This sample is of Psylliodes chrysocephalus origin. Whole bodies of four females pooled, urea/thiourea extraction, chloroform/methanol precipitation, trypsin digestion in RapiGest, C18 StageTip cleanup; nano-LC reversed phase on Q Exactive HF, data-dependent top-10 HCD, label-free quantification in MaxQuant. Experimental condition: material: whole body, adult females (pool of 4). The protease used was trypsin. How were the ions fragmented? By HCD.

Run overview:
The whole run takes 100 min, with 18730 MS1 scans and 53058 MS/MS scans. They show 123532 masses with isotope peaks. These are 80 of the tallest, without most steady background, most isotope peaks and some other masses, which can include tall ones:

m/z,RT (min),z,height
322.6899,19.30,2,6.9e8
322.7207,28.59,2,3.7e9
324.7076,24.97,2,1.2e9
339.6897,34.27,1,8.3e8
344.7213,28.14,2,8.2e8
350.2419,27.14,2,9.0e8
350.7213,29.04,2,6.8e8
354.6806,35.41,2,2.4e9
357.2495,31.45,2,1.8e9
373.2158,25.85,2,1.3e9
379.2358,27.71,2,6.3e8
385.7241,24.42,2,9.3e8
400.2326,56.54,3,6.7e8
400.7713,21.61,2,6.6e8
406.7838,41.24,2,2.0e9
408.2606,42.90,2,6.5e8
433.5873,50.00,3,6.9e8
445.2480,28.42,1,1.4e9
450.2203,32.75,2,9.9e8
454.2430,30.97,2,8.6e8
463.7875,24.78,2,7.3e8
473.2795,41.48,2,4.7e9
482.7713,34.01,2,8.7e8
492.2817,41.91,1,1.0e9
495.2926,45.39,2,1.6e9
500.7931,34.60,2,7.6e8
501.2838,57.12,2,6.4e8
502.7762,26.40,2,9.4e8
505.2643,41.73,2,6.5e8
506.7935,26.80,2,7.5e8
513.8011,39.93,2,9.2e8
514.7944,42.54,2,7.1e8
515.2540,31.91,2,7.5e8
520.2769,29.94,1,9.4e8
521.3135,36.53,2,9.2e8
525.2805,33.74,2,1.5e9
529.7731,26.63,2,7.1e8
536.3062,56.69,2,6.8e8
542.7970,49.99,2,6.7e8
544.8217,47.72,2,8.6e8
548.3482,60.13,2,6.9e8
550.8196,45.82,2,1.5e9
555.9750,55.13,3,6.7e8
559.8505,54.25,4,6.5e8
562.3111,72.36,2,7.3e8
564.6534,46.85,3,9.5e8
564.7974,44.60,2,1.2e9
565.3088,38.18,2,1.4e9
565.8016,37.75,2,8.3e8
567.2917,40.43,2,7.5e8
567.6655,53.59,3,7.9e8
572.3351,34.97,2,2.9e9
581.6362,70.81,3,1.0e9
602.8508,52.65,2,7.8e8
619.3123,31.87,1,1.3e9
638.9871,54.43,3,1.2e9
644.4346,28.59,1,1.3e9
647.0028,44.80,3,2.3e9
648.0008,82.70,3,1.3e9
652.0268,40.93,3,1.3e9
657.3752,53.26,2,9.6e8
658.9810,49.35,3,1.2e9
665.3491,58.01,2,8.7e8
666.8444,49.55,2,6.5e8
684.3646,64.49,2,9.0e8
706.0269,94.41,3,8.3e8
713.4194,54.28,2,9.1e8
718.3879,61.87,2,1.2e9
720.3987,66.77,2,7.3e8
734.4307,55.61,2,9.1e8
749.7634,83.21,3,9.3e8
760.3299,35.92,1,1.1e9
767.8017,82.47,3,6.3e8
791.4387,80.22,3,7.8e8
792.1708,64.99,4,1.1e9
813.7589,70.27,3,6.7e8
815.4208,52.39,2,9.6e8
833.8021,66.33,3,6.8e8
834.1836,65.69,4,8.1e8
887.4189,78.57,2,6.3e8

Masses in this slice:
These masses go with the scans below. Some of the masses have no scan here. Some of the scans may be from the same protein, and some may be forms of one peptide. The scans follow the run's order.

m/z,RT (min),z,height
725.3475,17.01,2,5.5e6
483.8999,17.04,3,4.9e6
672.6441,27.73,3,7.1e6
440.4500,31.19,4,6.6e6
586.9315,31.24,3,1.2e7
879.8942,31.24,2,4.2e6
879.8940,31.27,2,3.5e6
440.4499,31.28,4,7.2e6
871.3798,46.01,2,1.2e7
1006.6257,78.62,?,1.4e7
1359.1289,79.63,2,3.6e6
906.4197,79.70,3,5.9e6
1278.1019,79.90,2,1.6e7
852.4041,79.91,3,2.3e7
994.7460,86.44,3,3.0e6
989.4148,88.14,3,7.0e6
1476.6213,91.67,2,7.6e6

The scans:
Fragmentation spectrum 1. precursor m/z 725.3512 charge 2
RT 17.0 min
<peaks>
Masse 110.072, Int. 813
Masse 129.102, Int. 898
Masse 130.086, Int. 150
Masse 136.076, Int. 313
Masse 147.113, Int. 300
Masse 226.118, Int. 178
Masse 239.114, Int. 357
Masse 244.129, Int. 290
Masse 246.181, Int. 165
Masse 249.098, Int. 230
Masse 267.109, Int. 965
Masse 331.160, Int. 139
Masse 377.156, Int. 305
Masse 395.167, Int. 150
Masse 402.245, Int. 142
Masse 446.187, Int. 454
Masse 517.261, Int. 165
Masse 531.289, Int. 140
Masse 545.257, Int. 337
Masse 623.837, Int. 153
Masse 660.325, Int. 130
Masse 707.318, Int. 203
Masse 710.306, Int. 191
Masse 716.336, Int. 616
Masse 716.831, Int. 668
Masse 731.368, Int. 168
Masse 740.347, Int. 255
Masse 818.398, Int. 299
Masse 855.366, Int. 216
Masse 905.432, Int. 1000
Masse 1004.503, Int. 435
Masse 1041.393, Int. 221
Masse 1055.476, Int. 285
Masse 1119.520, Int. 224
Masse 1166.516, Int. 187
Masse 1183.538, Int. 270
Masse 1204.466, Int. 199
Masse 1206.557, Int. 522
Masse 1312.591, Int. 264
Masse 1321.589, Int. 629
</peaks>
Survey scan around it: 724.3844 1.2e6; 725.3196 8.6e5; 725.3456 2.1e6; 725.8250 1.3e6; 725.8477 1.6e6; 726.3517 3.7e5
Best hit: KDSDVSSAEENLR - probable, 90%
Protein: Uncharacterized protein (PSYICH_LOCUS2983, A0A9P0CMK9)
Identified fragments:
| m/z | ion |
|---|---|
| 226.118 | b2-H2O |
| 244.129 | b2 |
| 331.160 | b3 |
| 402.245 | y3 |
| 446.187 | b4 |
| 517.261 | a5 |
| 531.289 | y4 |
| 545.257 | b5 |
| 660.325 | y5 |
| 716.336 | p-H2O^2 |
| 716.831 | p-NH3^2 |
| 731.368 | y6 |
| 818.398 | y7 |
| 905.432 | y8 |
| 1004.503 | y9 |
| 1119.520 | y10 |
| 1206.557 | y11 |
| 1321.589 | y12 |

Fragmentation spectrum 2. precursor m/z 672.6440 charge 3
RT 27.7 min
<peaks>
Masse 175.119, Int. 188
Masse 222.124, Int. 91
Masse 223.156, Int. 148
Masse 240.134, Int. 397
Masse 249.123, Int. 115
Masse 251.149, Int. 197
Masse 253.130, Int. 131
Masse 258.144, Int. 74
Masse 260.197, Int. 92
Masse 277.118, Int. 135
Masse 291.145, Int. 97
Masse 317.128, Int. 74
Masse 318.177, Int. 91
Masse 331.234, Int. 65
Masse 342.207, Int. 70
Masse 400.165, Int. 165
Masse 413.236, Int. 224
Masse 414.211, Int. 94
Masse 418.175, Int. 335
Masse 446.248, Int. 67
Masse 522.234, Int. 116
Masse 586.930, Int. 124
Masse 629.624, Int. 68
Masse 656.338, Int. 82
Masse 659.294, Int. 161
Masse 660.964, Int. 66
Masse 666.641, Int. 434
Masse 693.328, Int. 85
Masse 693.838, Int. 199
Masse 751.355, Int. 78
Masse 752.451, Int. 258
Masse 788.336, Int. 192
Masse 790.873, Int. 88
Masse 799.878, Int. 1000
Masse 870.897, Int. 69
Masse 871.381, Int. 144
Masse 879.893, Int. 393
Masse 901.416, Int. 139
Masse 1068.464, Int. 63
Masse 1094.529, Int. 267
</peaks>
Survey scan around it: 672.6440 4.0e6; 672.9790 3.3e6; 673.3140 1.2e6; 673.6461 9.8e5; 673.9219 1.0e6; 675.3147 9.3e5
Best hit: EKC[+57.0215]PDIEDKIEHTMDR - secure, 99%
Protein: Uncharacterized protein (PSYICH_LOCUS2983, A0A9P0CMK9)
Identified fragments:
| m/z | ion |
|---|---|
| 175.119 | y1 |
| 240.134 | b2-H2O |
| 258.144 | b2 |
| 400.165 | b3-H2O |
| 418.175 | b3 |
| 522.234 | y4 |
| 586.930 | y14^3 |
| 659.294 | y5 |
| 666.641 | p-H2O^3 |
| 693.838 | y11^2 |
| 751.355 | y12^2 |
| 788.336 | y6 |
| 790.873 | y13-H2O^2 |
| 799.878 | y13^2 |
| 871.381 | y14-NH3^2 |
| 879.893 | y14^2 |
| 901.416 | y7 |

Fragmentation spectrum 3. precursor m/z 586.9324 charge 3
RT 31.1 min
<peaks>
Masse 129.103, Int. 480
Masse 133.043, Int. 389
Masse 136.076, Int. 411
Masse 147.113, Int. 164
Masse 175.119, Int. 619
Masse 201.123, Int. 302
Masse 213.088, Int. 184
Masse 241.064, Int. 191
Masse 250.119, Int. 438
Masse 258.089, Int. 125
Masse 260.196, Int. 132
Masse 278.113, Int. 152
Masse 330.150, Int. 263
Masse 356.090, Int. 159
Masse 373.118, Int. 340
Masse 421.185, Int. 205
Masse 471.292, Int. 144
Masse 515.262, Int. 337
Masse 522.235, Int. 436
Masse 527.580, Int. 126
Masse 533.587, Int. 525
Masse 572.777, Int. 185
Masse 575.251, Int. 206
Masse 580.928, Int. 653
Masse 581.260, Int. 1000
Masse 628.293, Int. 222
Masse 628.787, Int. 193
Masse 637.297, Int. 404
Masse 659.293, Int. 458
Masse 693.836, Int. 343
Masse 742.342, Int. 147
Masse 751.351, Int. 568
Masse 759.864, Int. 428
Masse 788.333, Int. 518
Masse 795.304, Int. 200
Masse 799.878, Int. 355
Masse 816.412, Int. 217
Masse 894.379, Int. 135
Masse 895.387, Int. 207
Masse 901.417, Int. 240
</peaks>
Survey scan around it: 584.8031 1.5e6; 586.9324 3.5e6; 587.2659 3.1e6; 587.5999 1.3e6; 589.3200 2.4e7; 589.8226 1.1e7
Compared with scan 2, this peptide measures about 257.13 Da lighter. The peaks in common include that scan's y1, y4, y5, y6, y7, y11^2, y12^2 and y13^2.
Best hit: C[+57.0215]PDIEDKIEHTMDR - secure, 99%
Protein: Uncharacterized protein (PSYICH_LOCUS2983, A0A9P0CMK9)
Identified fragments:
| m/z | ion |
|---|---|
| 133.043 | a1 |
| 175.119 | y1 |
| 213.088 | int. PD |
| 258.089 | b2 |
| 330.150 | y5^2 |
| 373.118 | b3 |
| 421.185 | y3 |
| 515.262 | y8^2 |
| 522.235 | y4 |
| 533.587 | y13^3 |
| 572.777 | y9^2 |
| 580.928 | p-H2O^3 |
| 581.260 | p-NH3^3 |
| 628.293 | y10-H2O^2 |
| 628.787 | y10-NH3^2 |
| 637.297 | y10^2 |
| 659.293 | y5 |
| 693.836 | y11^2 |
| 742.342 | y12-H2O^2 |
| 751.351 | y12^2 |
| 788.333 | y6 |
| 799.878 | y13^2 |
| 901.417 | y7 |

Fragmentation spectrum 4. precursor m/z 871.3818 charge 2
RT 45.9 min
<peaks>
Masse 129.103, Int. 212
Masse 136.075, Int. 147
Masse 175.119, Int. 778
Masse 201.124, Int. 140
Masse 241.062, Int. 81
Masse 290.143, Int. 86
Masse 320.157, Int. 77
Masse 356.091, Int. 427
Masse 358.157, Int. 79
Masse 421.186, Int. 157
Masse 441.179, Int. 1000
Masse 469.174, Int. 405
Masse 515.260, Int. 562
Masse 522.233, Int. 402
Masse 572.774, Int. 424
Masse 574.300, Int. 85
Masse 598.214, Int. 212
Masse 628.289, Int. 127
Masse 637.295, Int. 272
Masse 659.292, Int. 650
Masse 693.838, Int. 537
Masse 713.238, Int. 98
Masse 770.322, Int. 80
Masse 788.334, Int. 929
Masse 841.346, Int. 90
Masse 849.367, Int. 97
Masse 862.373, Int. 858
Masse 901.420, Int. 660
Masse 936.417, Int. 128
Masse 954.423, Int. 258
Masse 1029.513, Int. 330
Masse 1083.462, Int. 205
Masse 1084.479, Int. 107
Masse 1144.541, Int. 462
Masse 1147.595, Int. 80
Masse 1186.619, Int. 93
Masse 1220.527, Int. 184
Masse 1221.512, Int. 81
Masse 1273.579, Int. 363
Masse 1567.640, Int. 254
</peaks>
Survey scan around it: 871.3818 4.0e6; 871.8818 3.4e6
Against scan 3, the neutral mass is about 17.03 Da lighter. Shared peaks include that scan's y4, y5, y6, y7, y8^2, y9^2, y10^2 and y11^2. Shifted by that mass: scan 3's b2 to 241.062, b3 to 356.091.
Best hit: C[+39.9949]PDIEDKIEHTMDR - favoured, 75%
Protein: Uncharacterized protein (PSYICH_LOCUS2983, A0A9P0CMK9), if the peptide is right
Identified fragments:
| m/z | ion |
|---|---|
| 175.119 | y1 |
| 241.062 | b2 |
| 290.143 | y2 |
| 356.091 | b3 |
| 421.186 | y3 |
| 441.179 | a4 |
| 469.174 | b4 |
| 515.260 | y8^2 |
| 522.233 | y4 |
| 572.774 | y9^2 |
| 598.214 | b5 |
| 628.289 | y10-H2O^2 |
| 637.295 | y10^2 |
| 659.292 | y5 |
| 693.838 | y11^2 |
| 713.238 | b6 |
| 770.322 | y6-H2O |
| 788.334 | y6 |
| 841.346 | b7 |
| 862.373 | p-H2O^2 |
| 901.420 | y7 |
| 936.417 | b8-H2O |
| 954.423 | b8 |
| 1029.513 | y8 |
| 1083.462 | b9 |
| 1144.541 | y9 |
| 1220.527 | b10 |
| 1273.579 | y10 |
| 1567.640 | b13 |

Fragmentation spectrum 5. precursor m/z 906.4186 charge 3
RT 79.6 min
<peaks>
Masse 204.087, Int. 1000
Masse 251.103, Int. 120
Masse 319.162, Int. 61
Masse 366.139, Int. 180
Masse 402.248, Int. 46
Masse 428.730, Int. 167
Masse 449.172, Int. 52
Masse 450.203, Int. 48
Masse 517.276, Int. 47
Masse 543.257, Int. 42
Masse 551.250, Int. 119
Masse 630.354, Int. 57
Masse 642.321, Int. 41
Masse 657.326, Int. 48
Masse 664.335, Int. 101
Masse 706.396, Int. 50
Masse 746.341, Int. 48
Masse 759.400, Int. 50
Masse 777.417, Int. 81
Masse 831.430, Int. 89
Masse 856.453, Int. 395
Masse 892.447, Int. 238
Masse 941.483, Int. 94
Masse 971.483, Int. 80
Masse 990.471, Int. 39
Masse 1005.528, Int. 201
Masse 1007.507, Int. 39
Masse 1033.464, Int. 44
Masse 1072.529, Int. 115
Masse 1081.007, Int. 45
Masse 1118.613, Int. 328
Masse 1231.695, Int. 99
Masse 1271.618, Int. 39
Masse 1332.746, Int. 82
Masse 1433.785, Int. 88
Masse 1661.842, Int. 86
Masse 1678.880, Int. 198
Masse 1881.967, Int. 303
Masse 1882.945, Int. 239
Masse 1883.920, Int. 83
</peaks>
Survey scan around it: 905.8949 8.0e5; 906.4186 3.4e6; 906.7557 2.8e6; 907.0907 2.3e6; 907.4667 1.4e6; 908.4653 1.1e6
Best hit: MNTTILLDIITMGDK plus an N-glycan near 1038 Da; its composition is open - probable, 90%
Protein: Uncharacterized protein (PSYICH_LOCUS2983, A0A9P0CMK9)
Identified fragments:
| m/z | ion |
|---|---|
| 204.087 | oxonium HexNAc |
| 319.162 | y3 |
| 366.139 | oxonium HexHexNAc |
| 450.203 | y4 |
| 543.257 | b5-H2O |
| 551.250 | y5 |
| 657.326 | b6-NH3 |
| 664.335 | y6 |
| 777.417 | y7 |
| 892.447 | y8 |
| 941.483 | Y1^2 |
| 1005.528 | y9 |
| 1118.613 | y10 |
| 1231.695 | y11 |
| 1332.746 | y12 |
| 1433.785 | y13 |
| 1678.880 | Y0 |
| 1881.967 | Y1 |

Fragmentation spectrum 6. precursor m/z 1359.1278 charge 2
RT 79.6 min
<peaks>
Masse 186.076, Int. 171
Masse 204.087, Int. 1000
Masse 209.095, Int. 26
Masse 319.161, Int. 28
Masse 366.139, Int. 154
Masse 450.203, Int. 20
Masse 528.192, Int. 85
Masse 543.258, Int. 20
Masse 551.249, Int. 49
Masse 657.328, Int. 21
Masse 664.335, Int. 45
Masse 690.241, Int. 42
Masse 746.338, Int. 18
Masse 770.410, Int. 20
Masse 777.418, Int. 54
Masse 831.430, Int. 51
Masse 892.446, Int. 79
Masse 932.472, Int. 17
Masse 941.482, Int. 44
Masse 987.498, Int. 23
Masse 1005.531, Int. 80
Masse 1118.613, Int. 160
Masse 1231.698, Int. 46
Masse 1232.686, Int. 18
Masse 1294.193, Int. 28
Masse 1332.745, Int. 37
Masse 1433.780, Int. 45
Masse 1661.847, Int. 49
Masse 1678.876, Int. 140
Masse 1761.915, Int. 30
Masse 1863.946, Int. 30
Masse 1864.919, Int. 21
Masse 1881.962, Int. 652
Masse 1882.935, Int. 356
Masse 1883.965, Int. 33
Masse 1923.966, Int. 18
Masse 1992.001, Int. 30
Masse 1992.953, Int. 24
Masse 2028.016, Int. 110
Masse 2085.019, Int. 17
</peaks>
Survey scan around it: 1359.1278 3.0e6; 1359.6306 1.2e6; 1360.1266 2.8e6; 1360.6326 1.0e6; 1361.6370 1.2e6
Best hit: MN[+1038.3751]TTILLDIITMGDK - probable, 90%
Protein: Uncharacterized protein (PSYICH_LOCUS2983, A0A9P0CMK9)
Identified fragments:
| m/z | ion |
|---|---|
| 186.076 | oxonium HexNAc-H2O |
| 204.087 | oxonium HexNAc |
| 319.161 | y3 |
| 366.139 | oxonium HexHexNAc |
| 450.203 | y4 |
| 528.192 | oxonium Hex2HexNAc |
| 543.258 | b5-H2O |
| 551.249 | y5 |
| 657.328 | b6-NH3 |
| 664.335 | y6 |
| 770.410 | b7-NH3 |
| 777.418 | y7 |
| 892.446 | y8 |
| 941.482 | Y1^2 |
| 1005.531 | y9 |
| 1118.613 | y10 |
| 1231.698 | y11 |
| 1332.745 | y12 |
| 1678.876 | Y0 |
| 1881.962 | Y1 |
| 2028.016 | Y1+Fuc |
| 2085.019 | Y2 |

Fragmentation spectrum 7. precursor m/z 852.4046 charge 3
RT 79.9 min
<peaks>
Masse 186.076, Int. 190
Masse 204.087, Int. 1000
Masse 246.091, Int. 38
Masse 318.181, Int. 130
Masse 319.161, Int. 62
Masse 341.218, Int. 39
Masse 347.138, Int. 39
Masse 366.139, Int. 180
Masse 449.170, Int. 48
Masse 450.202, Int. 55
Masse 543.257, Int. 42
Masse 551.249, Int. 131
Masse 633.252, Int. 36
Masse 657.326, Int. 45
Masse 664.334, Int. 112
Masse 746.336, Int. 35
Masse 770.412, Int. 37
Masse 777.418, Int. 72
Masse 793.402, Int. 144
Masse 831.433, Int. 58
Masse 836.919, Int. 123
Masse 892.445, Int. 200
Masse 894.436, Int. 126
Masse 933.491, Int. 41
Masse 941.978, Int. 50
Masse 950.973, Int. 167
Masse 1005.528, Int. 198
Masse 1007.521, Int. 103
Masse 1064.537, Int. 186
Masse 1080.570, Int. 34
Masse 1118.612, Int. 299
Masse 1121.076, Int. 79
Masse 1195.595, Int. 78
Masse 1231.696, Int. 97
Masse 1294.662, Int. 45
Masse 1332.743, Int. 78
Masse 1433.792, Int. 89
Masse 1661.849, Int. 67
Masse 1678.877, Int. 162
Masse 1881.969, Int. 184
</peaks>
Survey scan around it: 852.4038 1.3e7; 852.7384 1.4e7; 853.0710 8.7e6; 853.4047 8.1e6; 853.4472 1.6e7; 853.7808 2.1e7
Best hit: MNTTILLDIITMGDK carrying about 876 Da of N-glycan of unsettled composition - probable, 90%
Protein: Uncharacterized protein (PSYICH_LOCUS2983, A0A9P0CMK9)
Identified fragments:
| m/z | ion |
|---|---|
| 186.076 | oxonium HexNAc-H2O |
| 204.087 | oxonium HexNAc |
| 246.091 | b2 |
| 319.161 | y3 |
| 347.138 | b3 |
| 366.139 | oxonium HexHexNAc |
| 450.202 | y4 |
| 543.257 | b5-H2O |
| 551.249 | y5 |
| 657.326 | b6-NH3 |
| 664.334 | y6 |
| 770.412 | b7-NH3 |
| 777.418 | y7 |
| 892.445 | y8 |
| 1005.528 | y9 |
| 1118.612 | y10 |
| 1231.696 | y11 |
| 1332.743 | y12 |
| 1433.792 | y13 |
| 1678.877 | Y0 |
| 1881.969 | Y1 |

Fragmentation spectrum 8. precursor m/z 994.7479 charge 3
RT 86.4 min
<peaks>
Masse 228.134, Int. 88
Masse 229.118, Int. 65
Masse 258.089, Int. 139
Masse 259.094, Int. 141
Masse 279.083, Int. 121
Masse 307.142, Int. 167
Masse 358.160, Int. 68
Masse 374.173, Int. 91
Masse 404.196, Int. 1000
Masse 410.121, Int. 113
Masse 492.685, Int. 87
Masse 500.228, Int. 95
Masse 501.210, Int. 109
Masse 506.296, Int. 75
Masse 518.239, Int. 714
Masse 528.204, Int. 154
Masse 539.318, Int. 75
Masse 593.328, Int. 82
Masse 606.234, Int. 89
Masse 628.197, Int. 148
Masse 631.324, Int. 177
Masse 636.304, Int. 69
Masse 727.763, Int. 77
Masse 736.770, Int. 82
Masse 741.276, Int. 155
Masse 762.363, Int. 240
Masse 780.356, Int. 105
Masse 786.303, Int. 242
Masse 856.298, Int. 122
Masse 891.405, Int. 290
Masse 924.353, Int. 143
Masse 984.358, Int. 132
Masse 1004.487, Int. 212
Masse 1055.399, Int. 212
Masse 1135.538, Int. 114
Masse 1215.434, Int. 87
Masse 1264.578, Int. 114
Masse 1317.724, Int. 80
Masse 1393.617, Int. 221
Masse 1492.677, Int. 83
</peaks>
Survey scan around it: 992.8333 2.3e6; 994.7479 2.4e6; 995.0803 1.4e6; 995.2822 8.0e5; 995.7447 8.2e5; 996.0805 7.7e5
Best hit: M[+15.9949]MMAM[+15.9949]IDQAC[+57.0215]SSTVEEMLEMLNPC[+57.0215]K - favoured, 75%; or MM[+15.9949]MAM[+15.9949]IDQAC[+57.0215]SSTVEEMLEMLNPC[+57.0215]K - outside chance, 10%; or M[+15.9949]MM[+15.9949]AMIDQAC[+57.0215]SSTVEEMLEMLNPC[+57.0215]K - outside chance, 10%
Protein: Uncharacterized protein (PSYICH_LOCUS2983, A0A9P0CMK9)
Identified fragments, assuming the first:
| m/z | ion |
|---|---|
| 228.134 | int. LN |
| 229.118 | int. ID |
| 258.089 | int. PC[+57.0215] |
| 259.094 | int. EE |
| 279.083 | b2 |
| 307.142 | y2 |
| 358.160 | int. VEE |
| 374.173 | int. EML |
| 404.196 | y3 |
| 410.121 | b3 |
| 500.228 | y4-H2O |
| 501.210 | y4-NH3 |
| 518.239 | y4 |
| 628.197 | b5 |
| 631.324 | y5 |
| 741.276 | b6 |
| 762.363 | y6 |
| 856.298 | b7 |
| 891.405 | y7 |
| 984.358 | b8 |
| 1004.487 | y8 |
| 1055.399 | b9 |
| 1135.538 | y9 |
| 1215.434 | b10 |
| 1264.578 | y10 |
| 1393.617 | y11 |
| 1492.677 | y12 |

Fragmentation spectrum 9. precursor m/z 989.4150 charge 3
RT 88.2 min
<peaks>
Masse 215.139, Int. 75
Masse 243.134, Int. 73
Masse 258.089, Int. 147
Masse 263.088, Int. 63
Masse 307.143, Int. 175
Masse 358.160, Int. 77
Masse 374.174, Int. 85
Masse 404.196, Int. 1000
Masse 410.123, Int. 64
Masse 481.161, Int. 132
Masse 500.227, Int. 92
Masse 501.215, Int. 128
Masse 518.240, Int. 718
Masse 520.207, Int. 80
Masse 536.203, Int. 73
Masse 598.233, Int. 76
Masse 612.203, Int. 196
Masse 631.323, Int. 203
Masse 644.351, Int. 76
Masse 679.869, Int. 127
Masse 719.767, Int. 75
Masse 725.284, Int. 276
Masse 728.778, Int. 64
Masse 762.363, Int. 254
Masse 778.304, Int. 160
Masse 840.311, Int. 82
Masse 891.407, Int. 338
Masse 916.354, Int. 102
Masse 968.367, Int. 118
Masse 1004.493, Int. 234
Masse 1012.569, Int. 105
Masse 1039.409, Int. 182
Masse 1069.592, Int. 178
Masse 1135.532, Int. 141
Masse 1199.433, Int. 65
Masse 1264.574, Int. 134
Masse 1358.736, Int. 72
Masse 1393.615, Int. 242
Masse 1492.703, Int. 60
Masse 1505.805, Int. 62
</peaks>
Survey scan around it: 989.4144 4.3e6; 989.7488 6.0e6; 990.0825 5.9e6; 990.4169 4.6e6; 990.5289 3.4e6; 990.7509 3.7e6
Best hit: MMM[+15.9949]AMIDQAC[+57.0215]SSTVEEMLEMLNPC[+57.0215]K - favoured, 65%; or M[+15.9949]MMAMIDQAC[+57.0215]SSTVEEMLEMLNPC[+57.0215]K - outside chance, 30%; or MM[+15.9949]MAMIDQAC[+57.0215]SSTVEEMLEMLNPC[+57.0215]K - outside chance, 5%
Protein: Uncharacterized protein (PSYICH_LOCUS2983, A0A9P0CMK9)
Identified fragments, assuming the first:
| m/z | ion |
|---|---|
| 215.139 | int. LE-CO |
| 243.134 | int. LE |
| 258.089 | int. PC[+57.0215] |
| 263.088 | b2 |
| 307.143 | y2 |
| 358.160 | int. VEE |
| 374.174 | int. EML |
| 404.196 | y3 |
| 410.123 | b3 |
| 481.161 | b4 |
| 500.227 | y4-H2O |
| 501.215 | y4-NH3 |
| 518.240 | y4 |
| 612.203 | b5 |
| 631.323 | y5 |
| 725.284 | b6 |
| 762.363 | y6 |
| 840.311 | b7 |
| 891.407 | y7 |
| 968.367 | b8 |
| 1004.493 | y8 |
| 1039.409 | b9 |
| 1135.532 | y9 |
| 1199.433 | b10 |
| 1264.574 | y10 |
| 1393.615 | y11 |

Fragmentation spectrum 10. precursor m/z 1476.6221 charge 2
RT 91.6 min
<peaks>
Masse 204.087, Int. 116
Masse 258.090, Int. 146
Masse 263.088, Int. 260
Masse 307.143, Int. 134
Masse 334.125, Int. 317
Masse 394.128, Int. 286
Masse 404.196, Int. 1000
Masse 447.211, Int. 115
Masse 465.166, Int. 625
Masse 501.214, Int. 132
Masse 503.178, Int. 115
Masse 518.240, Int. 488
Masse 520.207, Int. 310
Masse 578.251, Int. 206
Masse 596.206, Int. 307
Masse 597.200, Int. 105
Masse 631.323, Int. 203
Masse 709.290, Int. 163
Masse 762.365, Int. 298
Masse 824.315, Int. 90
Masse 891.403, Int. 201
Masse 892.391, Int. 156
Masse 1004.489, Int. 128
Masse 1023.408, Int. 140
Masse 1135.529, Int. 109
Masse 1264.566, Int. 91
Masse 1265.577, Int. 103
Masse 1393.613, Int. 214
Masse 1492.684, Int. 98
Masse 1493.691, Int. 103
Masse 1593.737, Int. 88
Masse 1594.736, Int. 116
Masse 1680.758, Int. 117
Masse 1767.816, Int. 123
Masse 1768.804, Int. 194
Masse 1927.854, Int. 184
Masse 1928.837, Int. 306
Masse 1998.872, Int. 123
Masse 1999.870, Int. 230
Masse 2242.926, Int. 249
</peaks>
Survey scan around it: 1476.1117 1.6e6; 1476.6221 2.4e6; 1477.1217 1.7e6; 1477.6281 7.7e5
Best hit: MMMAMIDQAC[+57.0215]SSTVEEMLEMLNPC[+57.0215]K with an M+2 precursor - secure, 99%
Protein: Uncharacterized protein (PSYICH_LOCUS2983, A0A9P0CMK9)
Identified fragments:
| m/z | ion |
|---|---|
| 258.090 | int. PC[+57.0215] |
| 263.088 | b2 |
| 307.143 | y2 |
| 334.125 | int. MMA |
| 394.128 | b3 |
| 404.196 | y3 |
| 447.211 | int. MAMI |
| 465.166 | b4 |
| 501.214 | y4-NH3 |
| 518.240 | y4 |
| 596.206 | b5 |
| 631.323 | y5 |
| 709.290 | b6 |
| 762.365 | y6 |
| 824.315 | b7 |
| 891.403 | y7 |
| 1004.489 | y8 |
| 1023.408 | b9 |
| 1135.529 | y9 |
| 1264.566 | y10 |
| 1265.577 | y10+i |
| 1393.613 | y11 |
| 1492.684 | y12 |
| 1493.691 | y12+i |
| 1593.737 | y13 |
| 1594.736 | y13+i |
| 1680.758 | y14 |
| 1998.872 | y17 |
| 1999.870 | y17+i |

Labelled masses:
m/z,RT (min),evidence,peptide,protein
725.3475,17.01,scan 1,KDSDVSSAEENLR,Uncharacterized protein (A0A9P0CMK9)
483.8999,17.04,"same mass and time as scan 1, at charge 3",KDSDVSSAEENLR,Uncharacterized protein (A0A9P0CMK9)
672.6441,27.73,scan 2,EKC[+57.0215]PDIEDKIEHTMDR,Uncharacterized protein (A0A9P0CMK9)
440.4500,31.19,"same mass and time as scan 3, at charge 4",C[+57.0215]PDIEDKIEHTMDR,Uncharacterized protein (A0A9P0CMK9)
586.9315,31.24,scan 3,C[+57.0215]PDIEDKIEHTMDR,Uncharacterized protein (A0A9P0CMK9)
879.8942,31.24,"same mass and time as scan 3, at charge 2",C[+57.0215]PDIEDKIEHTMDR,Uncharacterized protein (A0A9P0CMK9)
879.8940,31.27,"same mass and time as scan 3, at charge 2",C[+57.0215]PDIEDKIEHTMDR,Uncharacterized protein (A0A9P0CMK9)
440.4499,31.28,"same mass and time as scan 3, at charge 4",C[+57.0215]PDIEDKIEHTMDR,Uncharacterized protein (A0A9P0CMK9)
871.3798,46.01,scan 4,C[+39.9949]PDIEDKIEHTMDR (uncertain),"Uncharacterized protein (A0A9P0CMK9), if the peptide is right"
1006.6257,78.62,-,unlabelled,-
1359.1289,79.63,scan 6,MN[+1038.3751]TTILLDIITMGDK,Uncharacterized protein (A0A9P0CMK9)
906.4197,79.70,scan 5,MNTTILLDIITMGDK carrying about 1038 Da of N-glycan of unsettled composition,Uncharacterized protein (A0A9P0CMK9)
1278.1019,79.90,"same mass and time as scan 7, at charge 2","MNTTILLDIITMGDK with an N-glycan of about 876 Da, composition not settled",Uncharacterized protein (A0A9P0CMK9)
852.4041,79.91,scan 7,MNTTILLDIITMGDK plus an N-glycan near 876 Da; its composition is open,Uncharacterized protein (A0A9P0CMK9)
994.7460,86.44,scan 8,M[+15.9949]MMAM[+15.9949]IDQAC[+57.0215]SSTVEEMLEMLNPC[+57.0215]K (site uncertain),Uncharacterized protein (A0A9P0CMK9)
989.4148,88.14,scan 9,MMM[+15.9949]AMIDQAC[+57.0215]SSTVEEMLEMLNPC[+57.0215]K (site uncertain),Uncharacterized protein (A0A9P0CMK9)
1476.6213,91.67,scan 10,MMMAMIDQAC[+57.0215]SSTVEEMLEMLNPC[+57.0215]K with an M+2 precursor,Uncharacterized protein (A0A9P0CMK9)

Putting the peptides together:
- Scans 1, 2, 3, 5, 6, 7, 8, 9 and 10: 5 peptides of Uncharacterized protein (PSYICH_LOCUS2983, A0A9P0CMK9). These scans cover residues 20-32, 42-56, 59-74 and 126-150 of its 230 residues. Scan 4 may belong here too.